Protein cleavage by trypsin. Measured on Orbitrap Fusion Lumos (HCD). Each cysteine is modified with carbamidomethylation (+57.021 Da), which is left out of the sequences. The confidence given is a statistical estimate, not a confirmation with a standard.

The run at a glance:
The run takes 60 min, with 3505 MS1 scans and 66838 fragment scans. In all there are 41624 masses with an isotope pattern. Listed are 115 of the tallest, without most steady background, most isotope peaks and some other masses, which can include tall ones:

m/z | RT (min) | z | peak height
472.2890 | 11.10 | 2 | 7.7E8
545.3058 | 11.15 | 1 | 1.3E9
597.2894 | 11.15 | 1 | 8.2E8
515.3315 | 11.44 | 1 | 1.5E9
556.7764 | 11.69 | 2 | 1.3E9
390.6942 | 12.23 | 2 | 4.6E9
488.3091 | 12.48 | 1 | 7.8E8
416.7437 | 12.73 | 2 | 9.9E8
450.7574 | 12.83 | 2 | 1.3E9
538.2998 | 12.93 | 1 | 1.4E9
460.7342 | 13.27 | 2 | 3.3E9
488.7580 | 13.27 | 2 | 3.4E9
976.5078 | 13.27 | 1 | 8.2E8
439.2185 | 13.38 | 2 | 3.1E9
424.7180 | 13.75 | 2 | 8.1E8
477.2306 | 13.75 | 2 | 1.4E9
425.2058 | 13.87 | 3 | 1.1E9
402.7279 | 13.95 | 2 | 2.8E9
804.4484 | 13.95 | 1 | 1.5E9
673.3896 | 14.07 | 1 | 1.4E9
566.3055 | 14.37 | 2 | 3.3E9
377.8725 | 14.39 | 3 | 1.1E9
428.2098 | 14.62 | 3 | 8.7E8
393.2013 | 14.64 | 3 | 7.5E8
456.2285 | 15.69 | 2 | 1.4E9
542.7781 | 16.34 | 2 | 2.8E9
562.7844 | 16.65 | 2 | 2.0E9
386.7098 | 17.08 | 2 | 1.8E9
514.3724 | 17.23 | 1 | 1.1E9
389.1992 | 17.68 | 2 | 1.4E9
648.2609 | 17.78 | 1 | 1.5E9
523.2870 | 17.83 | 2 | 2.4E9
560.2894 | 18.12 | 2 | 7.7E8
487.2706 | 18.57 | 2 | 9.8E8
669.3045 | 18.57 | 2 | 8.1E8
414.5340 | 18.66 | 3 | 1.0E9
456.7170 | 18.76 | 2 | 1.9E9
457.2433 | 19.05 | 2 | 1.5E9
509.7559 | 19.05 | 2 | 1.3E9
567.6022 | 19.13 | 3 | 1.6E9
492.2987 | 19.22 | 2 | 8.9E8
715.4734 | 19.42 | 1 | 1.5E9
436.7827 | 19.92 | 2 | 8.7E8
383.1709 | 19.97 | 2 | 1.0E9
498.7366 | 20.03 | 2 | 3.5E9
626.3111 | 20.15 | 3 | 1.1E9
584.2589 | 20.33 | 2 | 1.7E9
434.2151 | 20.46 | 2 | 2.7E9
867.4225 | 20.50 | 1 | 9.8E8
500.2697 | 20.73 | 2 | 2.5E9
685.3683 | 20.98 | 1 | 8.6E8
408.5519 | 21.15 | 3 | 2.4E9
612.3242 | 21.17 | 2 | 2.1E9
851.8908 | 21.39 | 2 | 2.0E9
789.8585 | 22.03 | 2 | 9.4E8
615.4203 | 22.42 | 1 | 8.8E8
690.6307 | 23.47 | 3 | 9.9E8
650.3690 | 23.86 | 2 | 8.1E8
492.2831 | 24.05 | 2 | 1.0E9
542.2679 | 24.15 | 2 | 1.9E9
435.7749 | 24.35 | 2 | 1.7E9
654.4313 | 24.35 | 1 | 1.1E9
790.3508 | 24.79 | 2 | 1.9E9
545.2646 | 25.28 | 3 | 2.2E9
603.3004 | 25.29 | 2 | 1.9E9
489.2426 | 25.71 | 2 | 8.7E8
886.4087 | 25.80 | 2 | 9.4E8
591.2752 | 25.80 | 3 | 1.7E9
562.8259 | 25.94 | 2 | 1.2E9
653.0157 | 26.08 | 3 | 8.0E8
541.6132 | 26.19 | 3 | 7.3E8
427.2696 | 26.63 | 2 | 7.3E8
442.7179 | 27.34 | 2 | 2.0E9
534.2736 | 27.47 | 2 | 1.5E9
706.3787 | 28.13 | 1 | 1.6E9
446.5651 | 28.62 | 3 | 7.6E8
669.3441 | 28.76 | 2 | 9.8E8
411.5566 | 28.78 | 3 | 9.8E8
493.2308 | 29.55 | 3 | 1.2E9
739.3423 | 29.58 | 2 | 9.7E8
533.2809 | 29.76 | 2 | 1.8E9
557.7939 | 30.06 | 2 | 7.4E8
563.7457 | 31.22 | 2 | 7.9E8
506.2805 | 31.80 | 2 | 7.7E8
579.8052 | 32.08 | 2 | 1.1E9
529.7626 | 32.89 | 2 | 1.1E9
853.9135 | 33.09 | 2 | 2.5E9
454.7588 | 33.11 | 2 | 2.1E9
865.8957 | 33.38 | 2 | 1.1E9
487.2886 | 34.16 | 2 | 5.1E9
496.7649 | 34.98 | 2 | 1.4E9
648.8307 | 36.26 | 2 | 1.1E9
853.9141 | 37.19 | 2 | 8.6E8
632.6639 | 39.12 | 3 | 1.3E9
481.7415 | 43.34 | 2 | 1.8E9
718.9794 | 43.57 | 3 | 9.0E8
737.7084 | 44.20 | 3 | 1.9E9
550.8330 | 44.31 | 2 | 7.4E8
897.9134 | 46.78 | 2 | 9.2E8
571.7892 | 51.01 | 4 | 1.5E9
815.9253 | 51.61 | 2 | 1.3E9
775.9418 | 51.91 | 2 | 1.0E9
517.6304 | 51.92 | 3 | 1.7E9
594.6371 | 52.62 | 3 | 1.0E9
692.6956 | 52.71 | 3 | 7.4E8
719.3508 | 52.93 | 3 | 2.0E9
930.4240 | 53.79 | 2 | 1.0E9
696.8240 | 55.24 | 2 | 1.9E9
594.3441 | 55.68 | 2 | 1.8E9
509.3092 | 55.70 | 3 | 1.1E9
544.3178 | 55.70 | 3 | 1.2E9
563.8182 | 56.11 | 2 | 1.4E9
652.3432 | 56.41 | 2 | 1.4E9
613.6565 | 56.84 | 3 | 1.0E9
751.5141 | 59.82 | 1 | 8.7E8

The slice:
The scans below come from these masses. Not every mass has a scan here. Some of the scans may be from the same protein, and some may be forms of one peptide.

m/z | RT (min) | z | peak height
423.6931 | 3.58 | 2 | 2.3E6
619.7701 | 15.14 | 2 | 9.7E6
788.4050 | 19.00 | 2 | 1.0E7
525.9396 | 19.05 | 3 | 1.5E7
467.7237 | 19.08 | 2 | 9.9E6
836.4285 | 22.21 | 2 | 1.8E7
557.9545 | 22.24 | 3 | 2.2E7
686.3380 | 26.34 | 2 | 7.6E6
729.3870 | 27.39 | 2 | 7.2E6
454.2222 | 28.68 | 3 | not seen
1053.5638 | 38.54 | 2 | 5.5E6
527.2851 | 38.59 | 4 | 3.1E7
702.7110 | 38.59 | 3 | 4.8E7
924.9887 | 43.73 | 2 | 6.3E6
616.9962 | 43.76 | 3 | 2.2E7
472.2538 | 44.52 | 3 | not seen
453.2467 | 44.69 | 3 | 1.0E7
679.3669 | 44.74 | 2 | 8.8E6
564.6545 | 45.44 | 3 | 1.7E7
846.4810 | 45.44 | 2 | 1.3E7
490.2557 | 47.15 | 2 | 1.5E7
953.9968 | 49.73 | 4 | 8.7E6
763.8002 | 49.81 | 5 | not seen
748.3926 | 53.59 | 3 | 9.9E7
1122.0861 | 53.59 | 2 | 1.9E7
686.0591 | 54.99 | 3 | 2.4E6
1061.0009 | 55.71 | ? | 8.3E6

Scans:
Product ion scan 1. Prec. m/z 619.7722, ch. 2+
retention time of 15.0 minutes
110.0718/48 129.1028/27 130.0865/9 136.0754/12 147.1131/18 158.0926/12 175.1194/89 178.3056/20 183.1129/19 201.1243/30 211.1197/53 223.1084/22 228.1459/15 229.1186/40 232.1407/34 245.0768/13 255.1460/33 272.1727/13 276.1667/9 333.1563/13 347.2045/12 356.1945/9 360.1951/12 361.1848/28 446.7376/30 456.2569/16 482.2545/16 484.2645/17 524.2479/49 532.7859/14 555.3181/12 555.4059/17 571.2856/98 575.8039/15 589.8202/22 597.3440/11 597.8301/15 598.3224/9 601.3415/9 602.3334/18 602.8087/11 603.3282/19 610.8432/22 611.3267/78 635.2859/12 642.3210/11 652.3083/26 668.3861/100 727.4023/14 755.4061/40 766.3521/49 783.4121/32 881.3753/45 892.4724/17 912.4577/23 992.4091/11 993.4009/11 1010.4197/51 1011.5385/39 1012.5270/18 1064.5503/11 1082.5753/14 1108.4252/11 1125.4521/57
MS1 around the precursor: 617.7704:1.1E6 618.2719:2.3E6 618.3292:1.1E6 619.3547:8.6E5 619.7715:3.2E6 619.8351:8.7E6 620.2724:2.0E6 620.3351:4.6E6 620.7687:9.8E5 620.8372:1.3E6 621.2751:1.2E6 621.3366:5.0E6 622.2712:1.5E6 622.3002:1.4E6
Matched peaks: {"136.08": "imm(Y)", "158.09": "y1-NH3", "175.12": "y1", "201.12": "a2", "229.12": "b2", "232.14": "y2", "361.18": "y3", "524.25": "y4", "635.29": "y5-NH3", "652.31": "y5", "766.35": "y6", "881.38": "y7", "992.41": "y8-H2O", "993.40": "y8-NH3", "1010.42": "y8", "1108.43": "y9-NH3", "1125.45": "y9"}
First choice: LDEDNQYEGR, 99%
Probable second peptide in the scan: ARVEDALHATR (2+), giving b2 228.15, y2 276.17, y3 347.20, b4 456.26, y4 484.26, b5 571.29, y5 597.34, b6 642.32, y6 668.39, b7 755.41, y7 783.41, y8 912.46, b10 1064.55

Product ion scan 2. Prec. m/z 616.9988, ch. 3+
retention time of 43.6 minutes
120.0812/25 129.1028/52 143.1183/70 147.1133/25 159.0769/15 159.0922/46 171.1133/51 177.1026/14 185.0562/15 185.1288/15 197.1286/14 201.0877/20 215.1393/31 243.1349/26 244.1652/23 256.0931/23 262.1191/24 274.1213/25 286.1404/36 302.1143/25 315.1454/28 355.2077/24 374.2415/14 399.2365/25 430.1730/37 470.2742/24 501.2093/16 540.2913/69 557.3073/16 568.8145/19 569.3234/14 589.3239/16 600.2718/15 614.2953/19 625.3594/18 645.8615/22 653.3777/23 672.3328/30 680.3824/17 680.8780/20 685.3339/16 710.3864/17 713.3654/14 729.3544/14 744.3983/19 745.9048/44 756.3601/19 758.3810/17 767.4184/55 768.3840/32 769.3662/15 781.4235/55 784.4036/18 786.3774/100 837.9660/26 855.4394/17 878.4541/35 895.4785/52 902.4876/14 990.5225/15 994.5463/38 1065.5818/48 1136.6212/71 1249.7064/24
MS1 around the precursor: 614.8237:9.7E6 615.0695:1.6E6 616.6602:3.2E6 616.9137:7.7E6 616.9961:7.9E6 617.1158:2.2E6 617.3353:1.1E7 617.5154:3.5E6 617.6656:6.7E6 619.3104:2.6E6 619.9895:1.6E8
Matched peaks: {"129.10": "y1-H2O", "143.12": "a2", "147.11": "y1", "159.09": "imm(W)", "171.11": "b2", "185.13": "internal-IA", "274.12": "internal-DW-CO", "286.14": "b3", "302.11": "internal-DW", "315.15": "internal-WQ", "355.21": "y3", "430.17": "internal-DWQ", "501.21": "internal-ADWQ", "540.29": "y5", "568.81": "y11 2+", "625.36": "y12 2+", "653.38": "y6", "680.88": "y13-NH3 2+", "713.37": "b6", "767.42": "y7", "784.40": "b7", "855.44": "b8", "878.45": "y8-NH3", "895.48": "y8", "994.55": "y9", "1065.58": "y10", "1136.62": "y11", "1249.71": "y12"}
First choice: VADWQIAAVQNIGQHAK, 99%

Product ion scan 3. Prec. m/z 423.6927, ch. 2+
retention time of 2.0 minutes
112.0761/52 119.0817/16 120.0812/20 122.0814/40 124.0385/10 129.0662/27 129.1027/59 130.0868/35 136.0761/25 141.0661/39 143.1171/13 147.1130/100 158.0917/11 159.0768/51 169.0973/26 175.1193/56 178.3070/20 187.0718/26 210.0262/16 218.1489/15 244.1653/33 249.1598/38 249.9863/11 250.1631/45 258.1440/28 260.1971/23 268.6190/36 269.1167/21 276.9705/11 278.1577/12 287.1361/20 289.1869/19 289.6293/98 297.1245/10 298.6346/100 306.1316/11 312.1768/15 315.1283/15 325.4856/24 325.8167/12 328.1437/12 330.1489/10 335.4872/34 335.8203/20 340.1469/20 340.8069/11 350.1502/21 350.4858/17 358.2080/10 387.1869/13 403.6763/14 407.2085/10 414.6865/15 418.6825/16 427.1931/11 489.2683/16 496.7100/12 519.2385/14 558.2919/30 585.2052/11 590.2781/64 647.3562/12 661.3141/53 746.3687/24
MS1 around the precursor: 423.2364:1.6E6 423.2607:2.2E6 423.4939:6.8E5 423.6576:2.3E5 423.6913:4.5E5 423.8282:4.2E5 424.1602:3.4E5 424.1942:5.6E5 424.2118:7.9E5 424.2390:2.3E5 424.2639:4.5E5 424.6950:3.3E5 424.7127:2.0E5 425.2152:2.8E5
Matched peaks: {"129.10": "y1-H2O", "130.09": "y1-NH3", "147.11": "y1", "244.17": "y2", "358.21": "y3", "414.69": "precursor-H2O 2+", "558.29": "y5", "585.21": "b5-H2O"}
First choice: QCAENPK, 90%

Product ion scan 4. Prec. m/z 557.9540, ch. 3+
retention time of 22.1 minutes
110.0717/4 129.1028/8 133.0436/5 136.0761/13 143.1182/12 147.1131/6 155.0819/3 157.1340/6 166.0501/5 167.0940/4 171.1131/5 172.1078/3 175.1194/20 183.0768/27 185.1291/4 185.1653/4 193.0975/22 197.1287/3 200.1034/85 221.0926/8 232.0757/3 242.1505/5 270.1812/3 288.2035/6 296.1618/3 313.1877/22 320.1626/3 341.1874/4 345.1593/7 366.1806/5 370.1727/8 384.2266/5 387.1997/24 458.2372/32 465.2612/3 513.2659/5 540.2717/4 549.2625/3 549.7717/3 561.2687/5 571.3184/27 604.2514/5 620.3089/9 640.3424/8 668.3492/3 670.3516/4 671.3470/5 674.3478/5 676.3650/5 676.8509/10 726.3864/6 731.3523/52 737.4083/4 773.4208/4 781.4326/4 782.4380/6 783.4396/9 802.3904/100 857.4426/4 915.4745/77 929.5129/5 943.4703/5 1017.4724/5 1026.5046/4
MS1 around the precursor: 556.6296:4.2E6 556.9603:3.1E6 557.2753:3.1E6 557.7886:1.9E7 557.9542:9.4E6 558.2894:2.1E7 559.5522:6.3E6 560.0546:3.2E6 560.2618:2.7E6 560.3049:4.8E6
Matched peaks: {"110.07": "imm(H)", "129.10": "y1-H2O", "136.08": "imm(Y)", "147.11": "y1", "167.09": "y3 2+", "193.10": "a2", "221.09": "b2", "320.16": "b3", "561.27": "y5", "620.31": "y11 2+", "670.35": "b12 2+", "674.35": "y6", "676.85": "y12 2+", "726.39": "y13 2+", "773.42": "y7"}
First choice: GYVLTNNHVINNADK, 90%
Probable second peptide in the scan: AQIACLAPDR (2+), giving y1 175.12, b2 200.10, b3 313.19, b4 384.23, y3 387.20, y4 458.24, y5 571.32, y6 731.35, y7 802.39, y8 915.47

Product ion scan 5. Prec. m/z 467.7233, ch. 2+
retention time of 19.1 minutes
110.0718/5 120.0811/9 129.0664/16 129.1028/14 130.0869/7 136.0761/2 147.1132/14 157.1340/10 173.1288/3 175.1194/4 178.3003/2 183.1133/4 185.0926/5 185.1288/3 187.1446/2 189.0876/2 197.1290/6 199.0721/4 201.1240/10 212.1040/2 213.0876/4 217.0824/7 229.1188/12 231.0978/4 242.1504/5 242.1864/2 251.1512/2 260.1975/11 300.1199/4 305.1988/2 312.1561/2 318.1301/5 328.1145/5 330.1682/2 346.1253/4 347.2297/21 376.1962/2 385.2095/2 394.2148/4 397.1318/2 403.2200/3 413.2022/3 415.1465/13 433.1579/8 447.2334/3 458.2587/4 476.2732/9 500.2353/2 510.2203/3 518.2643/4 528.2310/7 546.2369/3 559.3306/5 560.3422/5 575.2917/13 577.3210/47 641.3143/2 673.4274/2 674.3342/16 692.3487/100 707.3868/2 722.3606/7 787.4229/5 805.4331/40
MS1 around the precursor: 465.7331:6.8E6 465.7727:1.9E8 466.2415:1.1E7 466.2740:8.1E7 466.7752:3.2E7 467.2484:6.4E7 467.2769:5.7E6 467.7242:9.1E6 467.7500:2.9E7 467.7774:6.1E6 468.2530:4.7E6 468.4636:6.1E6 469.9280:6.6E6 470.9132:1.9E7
Matched peaks: {"120.08": "imm(F)", "175.12": "y1", "185.09": "a2", "213.09": "b2", "376.20": "y4", "447.23": "y5", "575.29": "y7", "722.36": "y8"}
First choice: DPFGAASGGR, 90%

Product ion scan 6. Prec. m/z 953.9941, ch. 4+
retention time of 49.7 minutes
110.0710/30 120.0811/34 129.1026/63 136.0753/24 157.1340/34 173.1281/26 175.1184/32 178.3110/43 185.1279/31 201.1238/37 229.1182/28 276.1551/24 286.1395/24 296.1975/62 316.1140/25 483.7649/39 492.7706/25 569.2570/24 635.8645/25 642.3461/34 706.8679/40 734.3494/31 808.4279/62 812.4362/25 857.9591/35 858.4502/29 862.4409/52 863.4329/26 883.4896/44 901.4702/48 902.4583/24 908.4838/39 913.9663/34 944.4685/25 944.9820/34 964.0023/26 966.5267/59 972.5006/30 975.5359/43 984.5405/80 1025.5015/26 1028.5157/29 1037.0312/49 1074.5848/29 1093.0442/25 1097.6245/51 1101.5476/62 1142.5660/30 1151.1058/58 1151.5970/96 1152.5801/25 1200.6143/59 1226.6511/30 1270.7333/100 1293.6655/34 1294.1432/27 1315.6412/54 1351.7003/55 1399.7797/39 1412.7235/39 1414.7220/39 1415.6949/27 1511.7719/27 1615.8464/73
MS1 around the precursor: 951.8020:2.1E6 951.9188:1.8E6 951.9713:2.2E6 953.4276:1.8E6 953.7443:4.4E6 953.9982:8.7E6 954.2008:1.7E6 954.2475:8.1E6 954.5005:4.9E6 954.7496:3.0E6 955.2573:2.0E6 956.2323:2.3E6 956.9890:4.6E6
Matched peaks: {"110.07": "imm(H)", "136.08": "imm(Y)", "173.13": "a2", "175.12": "y1", "201.12": "b2", "286.14": "internal-AVN[Deamidated]", "296.20": "b3-H2O", "901.47": "y7", "1028.52": "y18-NH3 2+", "1037.03": "y18 2+", "1200.61": "y10", "1294.14": "y23-H2O 2+", "1315.64": "y11", "1351.70": "y24 2+", "1414.72": "y12", "1415.69": "y25 2+"}
First choice: LSIVDVNNGAQPLYNAAHTHVLAVN[Deamidated]GEIYNHQALR, 90%

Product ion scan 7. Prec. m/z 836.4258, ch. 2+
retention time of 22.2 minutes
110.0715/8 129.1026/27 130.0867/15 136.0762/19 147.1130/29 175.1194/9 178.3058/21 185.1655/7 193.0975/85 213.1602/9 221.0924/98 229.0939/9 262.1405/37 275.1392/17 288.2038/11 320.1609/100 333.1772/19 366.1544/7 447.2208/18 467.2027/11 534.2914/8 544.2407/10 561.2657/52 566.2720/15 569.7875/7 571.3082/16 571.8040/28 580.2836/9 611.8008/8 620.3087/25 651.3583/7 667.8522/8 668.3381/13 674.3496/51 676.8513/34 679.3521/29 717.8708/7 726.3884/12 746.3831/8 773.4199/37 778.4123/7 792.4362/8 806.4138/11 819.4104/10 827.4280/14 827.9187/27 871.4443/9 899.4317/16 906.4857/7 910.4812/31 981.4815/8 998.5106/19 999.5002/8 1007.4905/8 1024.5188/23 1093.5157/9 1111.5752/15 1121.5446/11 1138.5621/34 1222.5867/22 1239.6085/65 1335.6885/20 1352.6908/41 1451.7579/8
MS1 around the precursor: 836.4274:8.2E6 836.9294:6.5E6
Same neutral mass as scan 4, in a different charge state and at about the same time. Recurring here: scan 4's b3, y1, y5, y6, y7, y11 2+, y12 2+ and y13 2+.
Matched peaks: {"110.07": "imm(H)", "129.10": "y1-H2O", "130.09": "y1-NH3", "136.08": "imm(Y)", "147.11": "y1", "185.17": "internal-VL-CO", "193.10": "a2", "213.16": "internal-VL", "221.09": "b2", "229.09": "internal-NN", "262.14": "y2", "320.16": "b3", "333.18": "y3", "366.15": "internal-NNH", "447.22": "y4", "467.20": "internal-TNNH", "534.29": "b5", "544.24": "y5-NH3", "561.27": "y5", "569.79": "y10 2+", "611.80": "y11-NH3 2+", "620.31": "y11 2+", "667.85": "y12-H2O 2+", "668.34": "y12-NH3 2+", "674.35": "y6", "676.85": "y12 2+", "717.87": "y13-NH3 2+", "726.39": "y13 2+", "773.42": "y7", "827.43": "precursor-H2O 2+", "827.92": "precursor-NH3 2+", "871.44": "a8", "899.43": "b8", "910.48": "y8", "981.48": "b9-NH3", "998.51": "b9", "1007.49": "y9-NH3", "1024.52": "y9", "1111.58": "b10", "1121.54": "y10-NH3", "1138.56": "y10", "1222.59": "y11-NH3", "1239.61": "y11", "1352.69": "y12", "1451.76": "y13"}
First choice: GYVLTNNHVINNADK, 99%

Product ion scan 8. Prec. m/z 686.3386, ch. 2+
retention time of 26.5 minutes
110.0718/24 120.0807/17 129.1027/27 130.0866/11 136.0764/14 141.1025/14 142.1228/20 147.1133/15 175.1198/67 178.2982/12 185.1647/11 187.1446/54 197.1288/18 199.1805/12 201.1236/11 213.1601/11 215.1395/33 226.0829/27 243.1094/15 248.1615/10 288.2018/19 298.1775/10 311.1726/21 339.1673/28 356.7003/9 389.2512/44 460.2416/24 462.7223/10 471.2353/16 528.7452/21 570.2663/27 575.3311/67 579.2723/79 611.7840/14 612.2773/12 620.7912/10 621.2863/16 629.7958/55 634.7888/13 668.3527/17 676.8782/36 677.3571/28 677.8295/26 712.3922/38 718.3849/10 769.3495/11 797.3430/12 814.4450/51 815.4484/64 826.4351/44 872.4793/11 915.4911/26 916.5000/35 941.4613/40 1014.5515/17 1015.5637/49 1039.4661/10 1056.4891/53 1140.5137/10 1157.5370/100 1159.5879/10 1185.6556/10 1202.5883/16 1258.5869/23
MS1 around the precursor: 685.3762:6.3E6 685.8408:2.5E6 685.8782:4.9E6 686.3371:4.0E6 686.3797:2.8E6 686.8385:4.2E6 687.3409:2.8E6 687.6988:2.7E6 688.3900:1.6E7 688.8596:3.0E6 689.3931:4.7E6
Matched peaks: no ion series assigned
First choice: unassigned

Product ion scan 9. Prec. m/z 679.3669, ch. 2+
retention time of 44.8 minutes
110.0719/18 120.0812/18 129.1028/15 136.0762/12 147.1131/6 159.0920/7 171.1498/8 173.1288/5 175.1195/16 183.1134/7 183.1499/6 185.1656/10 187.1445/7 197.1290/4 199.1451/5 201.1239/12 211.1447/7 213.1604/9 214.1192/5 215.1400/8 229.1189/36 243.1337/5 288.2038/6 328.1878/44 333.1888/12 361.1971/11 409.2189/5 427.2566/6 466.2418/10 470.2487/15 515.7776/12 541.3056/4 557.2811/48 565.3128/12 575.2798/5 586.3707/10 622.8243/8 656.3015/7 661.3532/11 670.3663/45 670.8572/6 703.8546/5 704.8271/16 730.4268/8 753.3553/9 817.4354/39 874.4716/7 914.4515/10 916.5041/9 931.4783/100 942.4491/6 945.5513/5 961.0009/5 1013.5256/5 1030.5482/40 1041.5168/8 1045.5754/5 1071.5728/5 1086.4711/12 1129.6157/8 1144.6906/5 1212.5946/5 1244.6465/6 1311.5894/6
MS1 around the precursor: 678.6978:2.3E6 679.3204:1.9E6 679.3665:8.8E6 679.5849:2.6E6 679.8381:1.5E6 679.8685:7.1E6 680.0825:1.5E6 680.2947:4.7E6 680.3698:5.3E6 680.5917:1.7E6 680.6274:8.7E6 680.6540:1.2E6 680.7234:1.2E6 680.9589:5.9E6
Matched peaks: {"110.07": "imm(H)", "120.08": "imm(F)", "171.15": "internal-VV-CO", "175.12": "y1", "199.15": "internal-VV", "201.12": "a2", "214.12": "internal-VN", "229.12": "b2", "328.19": "b3", "333.19": "y3", "409.22": "y7 2+", "427.26": "b4", "466.24": "y8 2+", "470.25": "y4", "515.78": "y9 2+", "541.31": "b5", "557.28": "y5", "565.31": "y10 2+", "622.82": "y11 2+", "670.37": "y6", "670.86": "precursor-NH3 2+", "817.44": "y7", "914.45": "y8-NH3", "931.48": "y8", "1013.53": "y9-NH3", "1030.55": "y9", "1129.62": "y10", "1244.65": "y11"}
First choice: LDVVNFISHGTR, 99%

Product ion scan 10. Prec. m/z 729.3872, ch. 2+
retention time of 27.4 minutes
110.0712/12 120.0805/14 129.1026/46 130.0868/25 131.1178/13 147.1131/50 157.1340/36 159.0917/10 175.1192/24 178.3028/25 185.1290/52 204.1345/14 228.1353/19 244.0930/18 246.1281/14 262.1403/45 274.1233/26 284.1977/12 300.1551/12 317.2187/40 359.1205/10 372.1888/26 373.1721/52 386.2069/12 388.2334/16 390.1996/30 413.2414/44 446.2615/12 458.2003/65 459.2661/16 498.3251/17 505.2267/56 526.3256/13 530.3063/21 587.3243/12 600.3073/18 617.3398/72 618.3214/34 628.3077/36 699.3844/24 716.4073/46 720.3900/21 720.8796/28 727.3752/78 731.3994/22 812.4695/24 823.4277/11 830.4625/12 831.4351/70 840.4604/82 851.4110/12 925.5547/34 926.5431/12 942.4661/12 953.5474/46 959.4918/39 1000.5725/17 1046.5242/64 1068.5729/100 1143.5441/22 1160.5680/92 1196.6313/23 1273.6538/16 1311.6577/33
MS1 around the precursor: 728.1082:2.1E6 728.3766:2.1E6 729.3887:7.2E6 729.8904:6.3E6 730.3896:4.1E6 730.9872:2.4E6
Matched peaks: {"129.10": "y1-H2O", "130.09": "y1-NH3", "147.11": "y1", "244.09": "internal-DQ", "262.14": "y2", "359.12": "internal-DQD", "372.19": "y3-H2O", "373.17": "y3-NH3", "390.20": "y3", "458.20": "b4", "505.23": "y4", "628.31": "b6", "699.38": "a7", "720.88": "precursor-NH3 2+", "727.38": "b7", "731.40": "y6", "812.47": "a8", "823.43": "b8-NH3", "830.46": "y7", "840.46": "b8", "925.55": "a9", "953.55": "b9", "1000.57": "y9", "1068.57": "b10", "1196.63": "b11", "1311.66": "b12"}
First choice: RGEDGIVLIDQDK, 99%

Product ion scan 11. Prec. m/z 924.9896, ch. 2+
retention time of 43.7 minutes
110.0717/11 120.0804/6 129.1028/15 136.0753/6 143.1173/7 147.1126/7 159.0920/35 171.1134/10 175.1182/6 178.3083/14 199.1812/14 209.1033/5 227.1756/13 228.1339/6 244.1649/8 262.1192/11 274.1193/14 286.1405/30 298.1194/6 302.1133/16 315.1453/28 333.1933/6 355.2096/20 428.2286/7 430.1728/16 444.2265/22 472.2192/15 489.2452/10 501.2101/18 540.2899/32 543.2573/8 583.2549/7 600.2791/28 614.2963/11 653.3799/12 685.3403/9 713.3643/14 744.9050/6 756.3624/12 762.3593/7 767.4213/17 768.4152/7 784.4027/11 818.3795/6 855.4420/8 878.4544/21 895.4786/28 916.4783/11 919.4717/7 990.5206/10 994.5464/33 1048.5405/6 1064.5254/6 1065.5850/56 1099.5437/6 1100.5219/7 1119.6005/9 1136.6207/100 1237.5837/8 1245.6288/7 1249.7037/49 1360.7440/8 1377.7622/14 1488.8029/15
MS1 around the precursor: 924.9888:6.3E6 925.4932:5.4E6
Same neutral mass as scan 2, at another charge and at about the same time. The peaks in common include scan 2's y5, y6, y7, y8, y9, y10, y11 and y12.
Matched peaks: {"110.07": "imm(H)", "129.10": "y1-H2O", "143.12": "a2", "147.11": "y1", "159.09": "imm(W)", "171.11": "b2", "209.10": "internal-HA", "228.13": "internal-VQ", "274.12": "internal-DW-CO", "286.14": "b3", "302.11": "internal-DW", "315.15": "internal-WQ", "355.21": "y3", "428.23": "internal-WQI", "430.17": "internal-DWQ", "444.23": "a4", "472.22": "b4", "501.21": "internal-ADWQ", "540.29": "y5", "543.26": "internal-DWQI", "583.25": "b5-NH3", "600.28": "b5", "653.38": "y6", "713.36": "b6", "767.42": "y7", "784.40": "b7", "855.44": "b8", "878.45": "y8-NH3", "895.48": "y8", "916.48": "precursor-NH3 2+", "994.55": "y9", "1065.59": "y10", "1119.60": "y11-NH3", "1136.62": "y11", "1249.70": "y12", "1360.74": "y13-NH3", "1377.76": "y13"}
First choice: VADWQIAAVQNIGQHAK, 99%

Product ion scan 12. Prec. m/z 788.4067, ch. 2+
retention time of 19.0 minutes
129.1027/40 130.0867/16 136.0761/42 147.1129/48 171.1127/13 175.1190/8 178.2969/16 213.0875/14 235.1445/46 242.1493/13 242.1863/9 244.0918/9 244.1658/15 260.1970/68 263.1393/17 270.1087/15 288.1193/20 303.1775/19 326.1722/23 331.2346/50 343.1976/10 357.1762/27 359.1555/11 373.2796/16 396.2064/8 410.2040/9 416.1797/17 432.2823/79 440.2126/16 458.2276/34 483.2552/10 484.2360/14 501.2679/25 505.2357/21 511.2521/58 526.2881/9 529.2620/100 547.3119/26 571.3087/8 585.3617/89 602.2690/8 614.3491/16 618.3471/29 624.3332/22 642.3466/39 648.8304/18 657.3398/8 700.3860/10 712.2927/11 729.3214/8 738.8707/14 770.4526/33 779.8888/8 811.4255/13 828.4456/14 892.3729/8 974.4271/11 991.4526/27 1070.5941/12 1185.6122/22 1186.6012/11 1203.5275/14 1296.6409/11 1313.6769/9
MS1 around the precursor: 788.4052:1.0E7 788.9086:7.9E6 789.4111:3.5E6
Matched peaks: {"129.10": "y1-H2O", "130.09": "y1-NH3", "136.08": "imm(Y)", "147.11": "y1", "235.14": "a2", "242.19": "y2-H2O", "260.20": "y2", "263.14": "b2", "326.17": "internal-PDL", "373.28": "y3", "585.36": "y5", "602.27": "b10 2+", "648.83": "y11-NH3 2+", "657.34": "y11 2+", "700.39": "y6", "738.87": "y12 2+", "779.89": "precursor-NH3 2+", "811.43": "y7-NH3", "828.45": "y7", "974.43": "b8-NH3", "991.45": "b8", "1070.59": "y9", "1185.61": "y10", "1203.53": "b10", "1296.64": "y11-NH3", "1313.68": "y11"}
First choice: VYQDNKQDPDLLK, 99%

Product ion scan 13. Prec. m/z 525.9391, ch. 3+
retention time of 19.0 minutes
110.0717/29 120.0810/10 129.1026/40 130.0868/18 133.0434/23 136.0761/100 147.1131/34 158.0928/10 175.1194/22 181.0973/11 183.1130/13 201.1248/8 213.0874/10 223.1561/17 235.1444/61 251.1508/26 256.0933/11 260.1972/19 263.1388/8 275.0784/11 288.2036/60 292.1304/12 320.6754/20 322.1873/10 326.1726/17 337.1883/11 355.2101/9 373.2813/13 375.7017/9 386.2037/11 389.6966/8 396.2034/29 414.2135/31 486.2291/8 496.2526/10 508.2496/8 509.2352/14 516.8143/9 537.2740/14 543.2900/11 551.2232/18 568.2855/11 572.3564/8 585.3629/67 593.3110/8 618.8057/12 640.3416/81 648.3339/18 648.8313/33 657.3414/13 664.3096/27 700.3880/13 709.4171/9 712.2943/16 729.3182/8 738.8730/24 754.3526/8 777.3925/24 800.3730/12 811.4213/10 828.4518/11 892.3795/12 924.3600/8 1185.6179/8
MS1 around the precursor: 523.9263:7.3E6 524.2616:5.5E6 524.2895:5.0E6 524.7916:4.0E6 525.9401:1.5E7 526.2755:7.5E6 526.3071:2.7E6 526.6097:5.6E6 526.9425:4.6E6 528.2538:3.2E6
Same neutral mass as scan 12, at another charge and at about the same time. Shared peaks include that scan's y2, y3, y5, y6, y7, y10, y11 2+ and y12 2+.
Matched peaks: {"129.10": "y1-H2O", "130.09": "y1-NH3", "136.08": "imm(Y)", "147.11": "y1", "235.14": "a2", "260.20": "y2", "263.14": "b2", "326.17": "internal-PDL", "373.28": "y3", "486.23": "internal-QDNK", "585.36": "y5", "593.31": "y10 2+", "648.33": "y11-H2O 2+", "648.83": "y11-NH3 2+", "657.34": "y11 2+", "700.39": "y6", "738.87": "y12 2+", "811.42": "y7-NH3", "828.45": "y7", "1185.62": "y10"}
First choice: VYQDNKQDPDLLK, 99%

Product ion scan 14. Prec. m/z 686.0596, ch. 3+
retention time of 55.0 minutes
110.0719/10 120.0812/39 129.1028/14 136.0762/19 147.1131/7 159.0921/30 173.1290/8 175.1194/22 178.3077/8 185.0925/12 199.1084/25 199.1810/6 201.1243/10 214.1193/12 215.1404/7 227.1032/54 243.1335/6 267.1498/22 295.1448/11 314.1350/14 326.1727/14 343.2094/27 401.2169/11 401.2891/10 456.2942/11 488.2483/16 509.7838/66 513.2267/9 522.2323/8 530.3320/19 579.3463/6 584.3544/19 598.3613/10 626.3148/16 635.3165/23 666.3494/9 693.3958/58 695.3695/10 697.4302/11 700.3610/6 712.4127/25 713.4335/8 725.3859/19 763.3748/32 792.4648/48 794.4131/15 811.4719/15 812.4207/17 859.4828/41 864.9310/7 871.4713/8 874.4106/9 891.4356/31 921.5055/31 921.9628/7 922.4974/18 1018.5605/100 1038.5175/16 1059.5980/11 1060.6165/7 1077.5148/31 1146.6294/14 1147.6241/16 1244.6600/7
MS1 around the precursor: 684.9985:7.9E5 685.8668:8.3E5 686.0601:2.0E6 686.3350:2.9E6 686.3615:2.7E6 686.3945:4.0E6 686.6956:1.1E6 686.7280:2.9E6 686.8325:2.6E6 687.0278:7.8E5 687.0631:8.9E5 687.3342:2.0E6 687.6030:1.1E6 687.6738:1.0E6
Matched peaks: {"120.08": "imm(F)", "175.12": "y1", "343.21": "y3", "456.29": "y4", "584.35": "y5", "598.36": "b6", "697.43": "b7", "712.41": "y6", "811.47": "b8", "859.48": "y7", "1059.60": "y9", "1146.63": "y10", "1147.62": "y10 iso1"}
First choice: ADKIAVVNVSSIFQQLPAR, 99%

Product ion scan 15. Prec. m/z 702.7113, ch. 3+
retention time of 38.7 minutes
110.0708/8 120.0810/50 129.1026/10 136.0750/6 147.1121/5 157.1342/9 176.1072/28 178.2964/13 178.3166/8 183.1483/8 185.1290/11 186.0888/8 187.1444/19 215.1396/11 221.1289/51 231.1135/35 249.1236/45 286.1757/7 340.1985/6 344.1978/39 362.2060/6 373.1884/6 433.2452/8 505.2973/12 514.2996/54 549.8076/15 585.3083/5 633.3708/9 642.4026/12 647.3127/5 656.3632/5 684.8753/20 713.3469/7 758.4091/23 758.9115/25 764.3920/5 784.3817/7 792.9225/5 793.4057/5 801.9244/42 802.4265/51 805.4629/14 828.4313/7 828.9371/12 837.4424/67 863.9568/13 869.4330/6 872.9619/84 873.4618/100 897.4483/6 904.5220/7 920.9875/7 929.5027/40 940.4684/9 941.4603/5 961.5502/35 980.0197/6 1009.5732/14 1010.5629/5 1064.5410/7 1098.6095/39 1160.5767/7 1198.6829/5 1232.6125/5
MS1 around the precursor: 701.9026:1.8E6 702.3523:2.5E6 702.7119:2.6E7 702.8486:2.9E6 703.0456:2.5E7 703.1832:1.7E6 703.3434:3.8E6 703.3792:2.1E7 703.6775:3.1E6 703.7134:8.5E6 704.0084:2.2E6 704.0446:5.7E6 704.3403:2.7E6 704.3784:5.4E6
Matched peaks: {"110.07": "imm(H)", "120.08": "imm(F)", "129.10": "y1-H2O", "136.08": "imm(Y)", "147.11": "y1", "157.13": "internal-IA-CO", "185.13": "internal-IA", "187.14": "internal-TI-CO", "215.14": "internal-TI", "221.13": "a2", "231.11": "b2-H2O", "249.12": "b2", "286.18": "internal-TIA", "344.20": "b3-H2O", "362.21": "b3", "433.25": "b4", "514.30": "y5", "549.81": "y10 2+", "656.36": "y12 2+", "684.88": "y13 2+", "758.41": "y14 2+", "758.91": "y14 2+ iso1", "792.92": "y15-H2O 2+", "793.41": "y15-NH3 2+", "801.92": "y15 2+", "802.43": "y15 2+ iso1", "805.46": "y7", "828.43": "y16-H2O 2+", "828.94": "y16-NH3 2+", "837.44": "y16 2+", "863.96": "y17-H2O 2+", "872.96": "y17 2+", "873.46": "y17 2+ iso1", "904.52": "y8", "920.99": "y18-NH3 2+", "929.50": "y18 2+", "961.55": "y9", "980.02": "y19 2+", "1098.61": "y10"}
First choice: FTIAASFGNVHGVYKPGNVK, 99%

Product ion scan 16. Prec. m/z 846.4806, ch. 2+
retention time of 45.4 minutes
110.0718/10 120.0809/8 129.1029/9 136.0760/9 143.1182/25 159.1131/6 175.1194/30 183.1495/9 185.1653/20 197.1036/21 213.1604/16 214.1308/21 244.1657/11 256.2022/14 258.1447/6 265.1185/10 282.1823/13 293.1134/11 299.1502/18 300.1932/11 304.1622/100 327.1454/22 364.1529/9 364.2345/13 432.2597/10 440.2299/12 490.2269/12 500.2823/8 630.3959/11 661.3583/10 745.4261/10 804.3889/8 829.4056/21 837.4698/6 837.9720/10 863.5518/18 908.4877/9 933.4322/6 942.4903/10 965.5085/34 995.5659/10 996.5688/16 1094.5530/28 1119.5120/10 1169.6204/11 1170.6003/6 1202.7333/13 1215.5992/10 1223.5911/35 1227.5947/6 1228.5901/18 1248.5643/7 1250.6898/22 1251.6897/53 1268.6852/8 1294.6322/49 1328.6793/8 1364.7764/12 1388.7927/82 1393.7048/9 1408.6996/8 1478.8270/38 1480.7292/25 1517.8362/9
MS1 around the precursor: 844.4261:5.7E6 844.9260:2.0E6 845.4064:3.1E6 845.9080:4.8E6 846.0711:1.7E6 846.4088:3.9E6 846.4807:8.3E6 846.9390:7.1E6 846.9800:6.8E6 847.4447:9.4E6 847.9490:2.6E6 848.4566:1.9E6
Matched peaks: {"175.12": "y1", "197.10": "b2-NH3", "214.13": "b2", "304.16": "y2", "490.23": "y4", "829.41": "y7", "837.47": "precursor-H2O 2+", "837.97": "precursor-NH3 2+", "863.55": "b8", "942.49": "y8", "1169.62": "y10", "1202.73": "b11", "1268.69": "y11", "1388.79": "b13", "1478.83": "y13", "1517.84": "b14"}
First choice: GRPIVNLLPLEAN[Deamidated]ER, 99%

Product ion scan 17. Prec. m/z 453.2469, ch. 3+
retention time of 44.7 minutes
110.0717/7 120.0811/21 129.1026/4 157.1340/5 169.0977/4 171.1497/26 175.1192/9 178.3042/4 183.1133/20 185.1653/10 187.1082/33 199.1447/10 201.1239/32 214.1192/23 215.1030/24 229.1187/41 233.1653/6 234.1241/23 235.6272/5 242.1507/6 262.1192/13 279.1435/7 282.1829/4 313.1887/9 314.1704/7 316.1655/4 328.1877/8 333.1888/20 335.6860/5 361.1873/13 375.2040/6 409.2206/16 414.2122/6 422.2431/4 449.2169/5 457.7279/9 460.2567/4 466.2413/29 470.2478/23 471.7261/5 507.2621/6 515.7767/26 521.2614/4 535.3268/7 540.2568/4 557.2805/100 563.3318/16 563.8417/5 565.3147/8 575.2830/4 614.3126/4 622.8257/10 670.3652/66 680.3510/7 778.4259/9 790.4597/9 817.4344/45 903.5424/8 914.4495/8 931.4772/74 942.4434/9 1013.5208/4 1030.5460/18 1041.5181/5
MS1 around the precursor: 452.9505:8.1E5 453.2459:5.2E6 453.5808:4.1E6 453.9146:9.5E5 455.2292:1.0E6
The same neutral mass as scan 9, in a different charge state and at about the same time. The peaks in common include that scan's y7, y7 2+, y8, y8 2+, y9, y9 2+, y10 2+ and y11 2+.
Matched peaks: {"110.07": "imm(H)", "120.08": "imm(F)", "171.15": "internal-VV-CO", "175.12": "y1", "187.11": "internal-DV-CO", "199.14": "internal-VV", "201.12": "a2", "214.12": "internal-VN", "215.10": "internal-DV", "229.12": "b2", "234.12": "internal-NF-CO", "235.63": "y4 2+", "262.12": "internal-NF", "279.14": "y5 2+", "313.19": "internal-VVN", "314.17": "internal-DVV", "316.17": "y3-NH3", "328.19": "b3", "333.19": "y3", "335.69": "y6 2+", "361.19": "internal-VNF", "375.20": "internal-NFI", "409.22": "y7 2+", "457.73": "y8-NH3 2+", "460.26": "internal-VVNF", "466.24": "y8 2+", "470.25": "y4", "507.26": "y9-NH3 2+", "515.78": "y9 2+", "540.26": "y5-NH3", "557.28": "y5", "565.31": "y10 2+", "614.31": "y11-NH3 2+", "622.83": "y11 2+", "670.37": "y6", "817.43": "y7", "914.45": "y8-NH3", "931.48": "y8", "1013.52": "y9-NH3", "1030.55": "y9"}
First choice: LDVVNFISHGTR, 99%

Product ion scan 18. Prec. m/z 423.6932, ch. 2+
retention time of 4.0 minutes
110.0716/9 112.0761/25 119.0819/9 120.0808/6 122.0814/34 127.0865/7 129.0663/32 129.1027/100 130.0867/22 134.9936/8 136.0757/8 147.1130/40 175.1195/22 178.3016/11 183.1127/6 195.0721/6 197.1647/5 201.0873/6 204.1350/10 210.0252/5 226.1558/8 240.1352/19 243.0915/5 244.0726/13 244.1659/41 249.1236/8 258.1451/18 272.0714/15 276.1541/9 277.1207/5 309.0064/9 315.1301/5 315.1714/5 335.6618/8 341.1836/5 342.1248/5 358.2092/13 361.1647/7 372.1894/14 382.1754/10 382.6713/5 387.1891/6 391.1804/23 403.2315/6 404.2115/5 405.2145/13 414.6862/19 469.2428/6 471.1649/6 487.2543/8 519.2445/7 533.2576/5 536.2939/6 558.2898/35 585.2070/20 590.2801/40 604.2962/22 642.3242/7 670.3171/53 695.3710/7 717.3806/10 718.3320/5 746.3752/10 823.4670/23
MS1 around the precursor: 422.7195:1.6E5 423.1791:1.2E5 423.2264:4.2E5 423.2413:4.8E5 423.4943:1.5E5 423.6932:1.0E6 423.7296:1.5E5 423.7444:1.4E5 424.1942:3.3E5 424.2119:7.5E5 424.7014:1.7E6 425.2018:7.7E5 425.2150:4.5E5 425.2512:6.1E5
Same precursor as scan 3, but 2 min later. The peaks in common include scan 3's y1, y2, y3 and y5.
Matched peaks: {"129.10": "y1-H2O", "130.09": "y1-NH3", "147.11": "y1", "226.16": "y2-H2O", "244.17": "y2", "272.07": "b2-NH3", "315.13": "internal-AEN", "341.18": "y3-NH3", "342.12": "b3-H2O", "358.21": "y3", "414.69": "precursor-H2O 2+", "469.24": "y4-H2O", "471.16": "b4-H2O", "487.25": "y4", "558.29": "y5", "585.21": "b5-H2O"}
First choice: QCAENPK, 99%

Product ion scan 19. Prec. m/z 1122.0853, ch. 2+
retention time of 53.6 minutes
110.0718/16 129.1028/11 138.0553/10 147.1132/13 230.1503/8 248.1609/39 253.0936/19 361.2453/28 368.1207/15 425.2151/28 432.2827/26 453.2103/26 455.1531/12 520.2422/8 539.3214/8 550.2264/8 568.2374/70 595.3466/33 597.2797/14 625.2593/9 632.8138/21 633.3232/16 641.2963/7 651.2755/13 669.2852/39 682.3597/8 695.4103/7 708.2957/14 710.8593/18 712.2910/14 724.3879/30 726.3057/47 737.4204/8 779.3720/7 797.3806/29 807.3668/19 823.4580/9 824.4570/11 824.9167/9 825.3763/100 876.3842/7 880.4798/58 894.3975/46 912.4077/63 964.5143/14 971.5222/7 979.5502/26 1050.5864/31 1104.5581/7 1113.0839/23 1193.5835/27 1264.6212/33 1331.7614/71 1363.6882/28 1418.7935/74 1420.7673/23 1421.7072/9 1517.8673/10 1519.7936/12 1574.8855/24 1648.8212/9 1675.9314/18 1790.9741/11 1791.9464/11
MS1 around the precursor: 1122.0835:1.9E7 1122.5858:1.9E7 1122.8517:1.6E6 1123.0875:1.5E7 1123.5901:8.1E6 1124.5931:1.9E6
Matched peaks: {"110.07": "imm(H)", "129.10": "y1-H2O", "147.11": "y1", "230.15": "y2-H2O", "248.16": "y2", "253.09": "internal-DH", "361.25": "y3", "368.12": "internal-DHD", "425.22": "a4", "432.28": "y4", "453.21": "b4", "455.15": "internal-SDHD", "550.23": "b5-H2O", "568.24": "b5", "595.35": "y5", "632.81": "b13 2+", "651.28": "b6-H2O", "669.29": "b6", "708.30": "b7-H2O", "710.86": "b15 2+", "724.39": "y6", "726.31": "b7", "797.38": "a8", "807.37": "b8-H2O", "823.46": "y7", "824.92": "b17 2+", "825.38": "b8", "880.48": "y8", "894.40": "b9-H2O", "912.41": "b9", "964.51": "y19 2+", "979.55": "y9", "1050.59": "y10", "1113.08": "precursor-H2O 2+", "1193.58": "b12", "1264.62": "b13", "1331.76": "y13", "1363.69": "b14", "1418.79": "y14", "1517.87": "y15", "1574.89": "y16", "1648.82": "b17", "1675.93": "y17", "1790.97": "y18"}
First choice: LSDHDTGVSPLAAVGVEYALTK, 99%

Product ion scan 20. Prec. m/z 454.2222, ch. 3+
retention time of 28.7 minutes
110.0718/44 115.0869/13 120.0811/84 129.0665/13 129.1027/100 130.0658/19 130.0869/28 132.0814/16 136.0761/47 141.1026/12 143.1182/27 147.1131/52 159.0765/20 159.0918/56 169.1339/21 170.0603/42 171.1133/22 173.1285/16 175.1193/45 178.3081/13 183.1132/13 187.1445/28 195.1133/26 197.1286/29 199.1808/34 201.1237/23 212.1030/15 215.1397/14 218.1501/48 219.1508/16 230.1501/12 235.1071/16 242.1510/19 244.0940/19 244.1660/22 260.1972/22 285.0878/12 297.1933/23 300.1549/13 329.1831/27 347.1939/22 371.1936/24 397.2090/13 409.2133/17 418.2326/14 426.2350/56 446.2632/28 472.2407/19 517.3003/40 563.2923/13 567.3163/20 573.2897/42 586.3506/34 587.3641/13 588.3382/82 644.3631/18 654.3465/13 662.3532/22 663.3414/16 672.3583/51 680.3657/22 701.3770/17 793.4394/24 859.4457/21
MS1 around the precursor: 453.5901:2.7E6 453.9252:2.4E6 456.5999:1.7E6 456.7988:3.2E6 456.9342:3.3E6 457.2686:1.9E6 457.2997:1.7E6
Matched peaks: {"129.10": "y1-H2O", "130.09": "y1-NH3", "147.11": "y1", "159.09": "imm(W)", "244.17": "y2", "586.35": "y4", "701.38": "y5", "859.45": "y7"}
First choice: WDAGAGTDWRPK with an M+1 precursor, 90%

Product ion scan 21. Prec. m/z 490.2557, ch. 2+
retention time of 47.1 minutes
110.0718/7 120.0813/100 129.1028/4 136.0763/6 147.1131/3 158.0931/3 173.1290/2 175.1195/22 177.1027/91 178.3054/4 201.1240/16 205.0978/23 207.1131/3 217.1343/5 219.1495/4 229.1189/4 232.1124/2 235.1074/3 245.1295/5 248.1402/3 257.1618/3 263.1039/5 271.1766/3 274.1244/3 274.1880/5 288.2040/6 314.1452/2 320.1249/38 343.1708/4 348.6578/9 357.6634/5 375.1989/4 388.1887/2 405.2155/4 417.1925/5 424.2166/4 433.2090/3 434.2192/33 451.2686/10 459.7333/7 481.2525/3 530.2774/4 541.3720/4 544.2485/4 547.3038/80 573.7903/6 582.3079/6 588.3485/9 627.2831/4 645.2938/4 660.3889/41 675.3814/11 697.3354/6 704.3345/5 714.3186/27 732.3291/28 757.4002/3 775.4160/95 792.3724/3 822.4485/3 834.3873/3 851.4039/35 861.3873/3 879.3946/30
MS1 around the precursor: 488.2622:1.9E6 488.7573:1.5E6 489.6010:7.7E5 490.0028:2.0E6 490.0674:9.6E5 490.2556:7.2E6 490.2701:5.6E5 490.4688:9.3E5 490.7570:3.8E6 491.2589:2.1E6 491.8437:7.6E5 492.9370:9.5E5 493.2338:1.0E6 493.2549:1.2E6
Matched peaks: {"120.08": "imm(F)", "158.09": "y1-NH3", "175.12": "y1", "177.10": "a2", "201.12": "internal-DI-CO", "205.10": "b2", "229.12": "internal-DI", "235.11": "internal-FD-CO", "257.16": "y2-NH3", "263.10": "internal-FD", "274.12": "internal-LC", "274.19": "y2", "320.12": "b3", "405.22": "a4", "417.19": "y3-NH3", "433.21": "b4", "434.22": "y3", "481.25": "precursor-H2O 2+", "530.28": "y4-NH3", "547.30": "y4", "660.39": "y5", "757.40": "y6-H2O", "775.42": "y6"}
First choice: GFDILCVR, 99%

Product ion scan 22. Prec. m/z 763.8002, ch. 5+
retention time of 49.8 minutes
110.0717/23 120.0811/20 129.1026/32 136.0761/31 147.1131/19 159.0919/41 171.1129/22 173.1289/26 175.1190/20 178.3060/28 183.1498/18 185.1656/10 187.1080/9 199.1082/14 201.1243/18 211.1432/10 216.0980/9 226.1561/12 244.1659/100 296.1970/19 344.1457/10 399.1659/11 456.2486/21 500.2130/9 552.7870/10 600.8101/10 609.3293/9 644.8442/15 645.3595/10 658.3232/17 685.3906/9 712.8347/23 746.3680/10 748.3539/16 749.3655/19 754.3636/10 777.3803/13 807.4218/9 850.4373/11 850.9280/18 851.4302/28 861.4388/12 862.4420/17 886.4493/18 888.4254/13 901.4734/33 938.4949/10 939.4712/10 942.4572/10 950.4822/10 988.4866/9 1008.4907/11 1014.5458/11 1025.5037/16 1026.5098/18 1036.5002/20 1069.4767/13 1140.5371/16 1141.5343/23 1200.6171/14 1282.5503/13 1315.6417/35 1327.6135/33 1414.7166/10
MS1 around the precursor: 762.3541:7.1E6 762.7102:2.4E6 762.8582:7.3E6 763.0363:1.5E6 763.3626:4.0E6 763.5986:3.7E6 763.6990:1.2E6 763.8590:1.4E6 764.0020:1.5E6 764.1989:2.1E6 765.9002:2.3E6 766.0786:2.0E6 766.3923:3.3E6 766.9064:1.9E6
Matched peaks: {"110.07": "imm(H)", "136.08": "imm(Y)", "173.13": "a2", "175.12": "y1", "201.12": "b2", "296.20": "b3-H2O", "600.81": "y10 2+", "658.32": "y11 2+", "901.47": "y7", "939.47": "b18 2+", "1014.55": "y8", "1200.62": "y10", "1315.64": "y11", "1414.72": "y12"}
First choice: LSIVDVNNGAQPLYNAAHTHVLAVN[Deamidated]GEIYNHQALR with an M+2 precursor, 60%; else something unlisted, 40%

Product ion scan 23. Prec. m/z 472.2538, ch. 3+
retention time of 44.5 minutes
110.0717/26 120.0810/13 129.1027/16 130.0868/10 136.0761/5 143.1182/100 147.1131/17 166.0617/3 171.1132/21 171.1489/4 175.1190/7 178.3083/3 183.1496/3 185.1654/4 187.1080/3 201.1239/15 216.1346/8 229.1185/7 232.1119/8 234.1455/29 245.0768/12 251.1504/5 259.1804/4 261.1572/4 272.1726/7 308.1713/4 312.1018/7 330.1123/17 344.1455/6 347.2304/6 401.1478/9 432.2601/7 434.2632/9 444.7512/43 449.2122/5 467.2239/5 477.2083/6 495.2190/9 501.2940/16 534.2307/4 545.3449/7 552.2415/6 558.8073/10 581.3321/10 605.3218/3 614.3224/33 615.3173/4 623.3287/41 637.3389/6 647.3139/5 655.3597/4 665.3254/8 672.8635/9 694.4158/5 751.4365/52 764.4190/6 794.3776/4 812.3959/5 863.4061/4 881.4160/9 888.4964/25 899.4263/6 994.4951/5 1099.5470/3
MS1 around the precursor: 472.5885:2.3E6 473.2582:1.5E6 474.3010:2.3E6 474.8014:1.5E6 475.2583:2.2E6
Matched peaks: no ion series assigned
First choice: no peptide assigned

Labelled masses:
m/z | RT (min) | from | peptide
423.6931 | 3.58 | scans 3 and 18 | QCAENPK
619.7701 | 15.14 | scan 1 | LDEDNQYEGR
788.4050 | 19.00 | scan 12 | VYQDNKQDPDLLK
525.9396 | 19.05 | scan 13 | VYQDNKQDPDLLK
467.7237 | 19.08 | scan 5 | DPFGAASGGR
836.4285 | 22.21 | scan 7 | GYVLTNNHVINNADK
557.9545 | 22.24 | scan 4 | GYVLTNNHVINNADK
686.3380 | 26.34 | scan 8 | unknown
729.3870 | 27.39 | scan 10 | RGEDGIVLIDQDK
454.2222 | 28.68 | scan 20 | WDAGAGTDWRPK with an M+1 precursor
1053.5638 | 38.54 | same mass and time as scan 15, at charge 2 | FTIAASFGNVHGVYKPGNVK
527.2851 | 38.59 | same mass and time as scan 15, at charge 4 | FTIAASFGNVHGVYKPGNVK
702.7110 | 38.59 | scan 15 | FTIAASFGNVHGVYKPGNVK
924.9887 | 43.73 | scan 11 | VADWQIAAVQNIGQHAK
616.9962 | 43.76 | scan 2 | VADWQIAAVQNIGQHAK
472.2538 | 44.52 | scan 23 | unknown
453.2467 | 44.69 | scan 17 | LDVVNFISHGTR
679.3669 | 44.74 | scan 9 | LDVVNFISHGTR
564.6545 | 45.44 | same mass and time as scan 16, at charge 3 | GRPIVNLLPLEAN[Deamidated]ER
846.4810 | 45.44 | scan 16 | GRPIVNLLPLEAN[Deamidated]ER
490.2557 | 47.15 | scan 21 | GFDILCVR
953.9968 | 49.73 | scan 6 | LSIVDVNNGAQPLYNAAHTHVLAVN[Deamidated]GEIYNHQALR
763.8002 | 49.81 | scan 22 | LSIVDVNNGAQPLYNAAHTHVLAVN[Deamidated]GEIYNHQALR with an M+2 precursor (uncertain)
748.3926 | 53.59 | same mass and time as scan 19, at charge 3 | LSDHDTGVSPLAAVGVEYALTK
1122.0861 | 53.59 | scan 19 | LSDHDTGVSPLAAVGVEYALTK
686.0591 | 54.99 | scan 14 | ADKIAVVNVSSIFQQLPAR
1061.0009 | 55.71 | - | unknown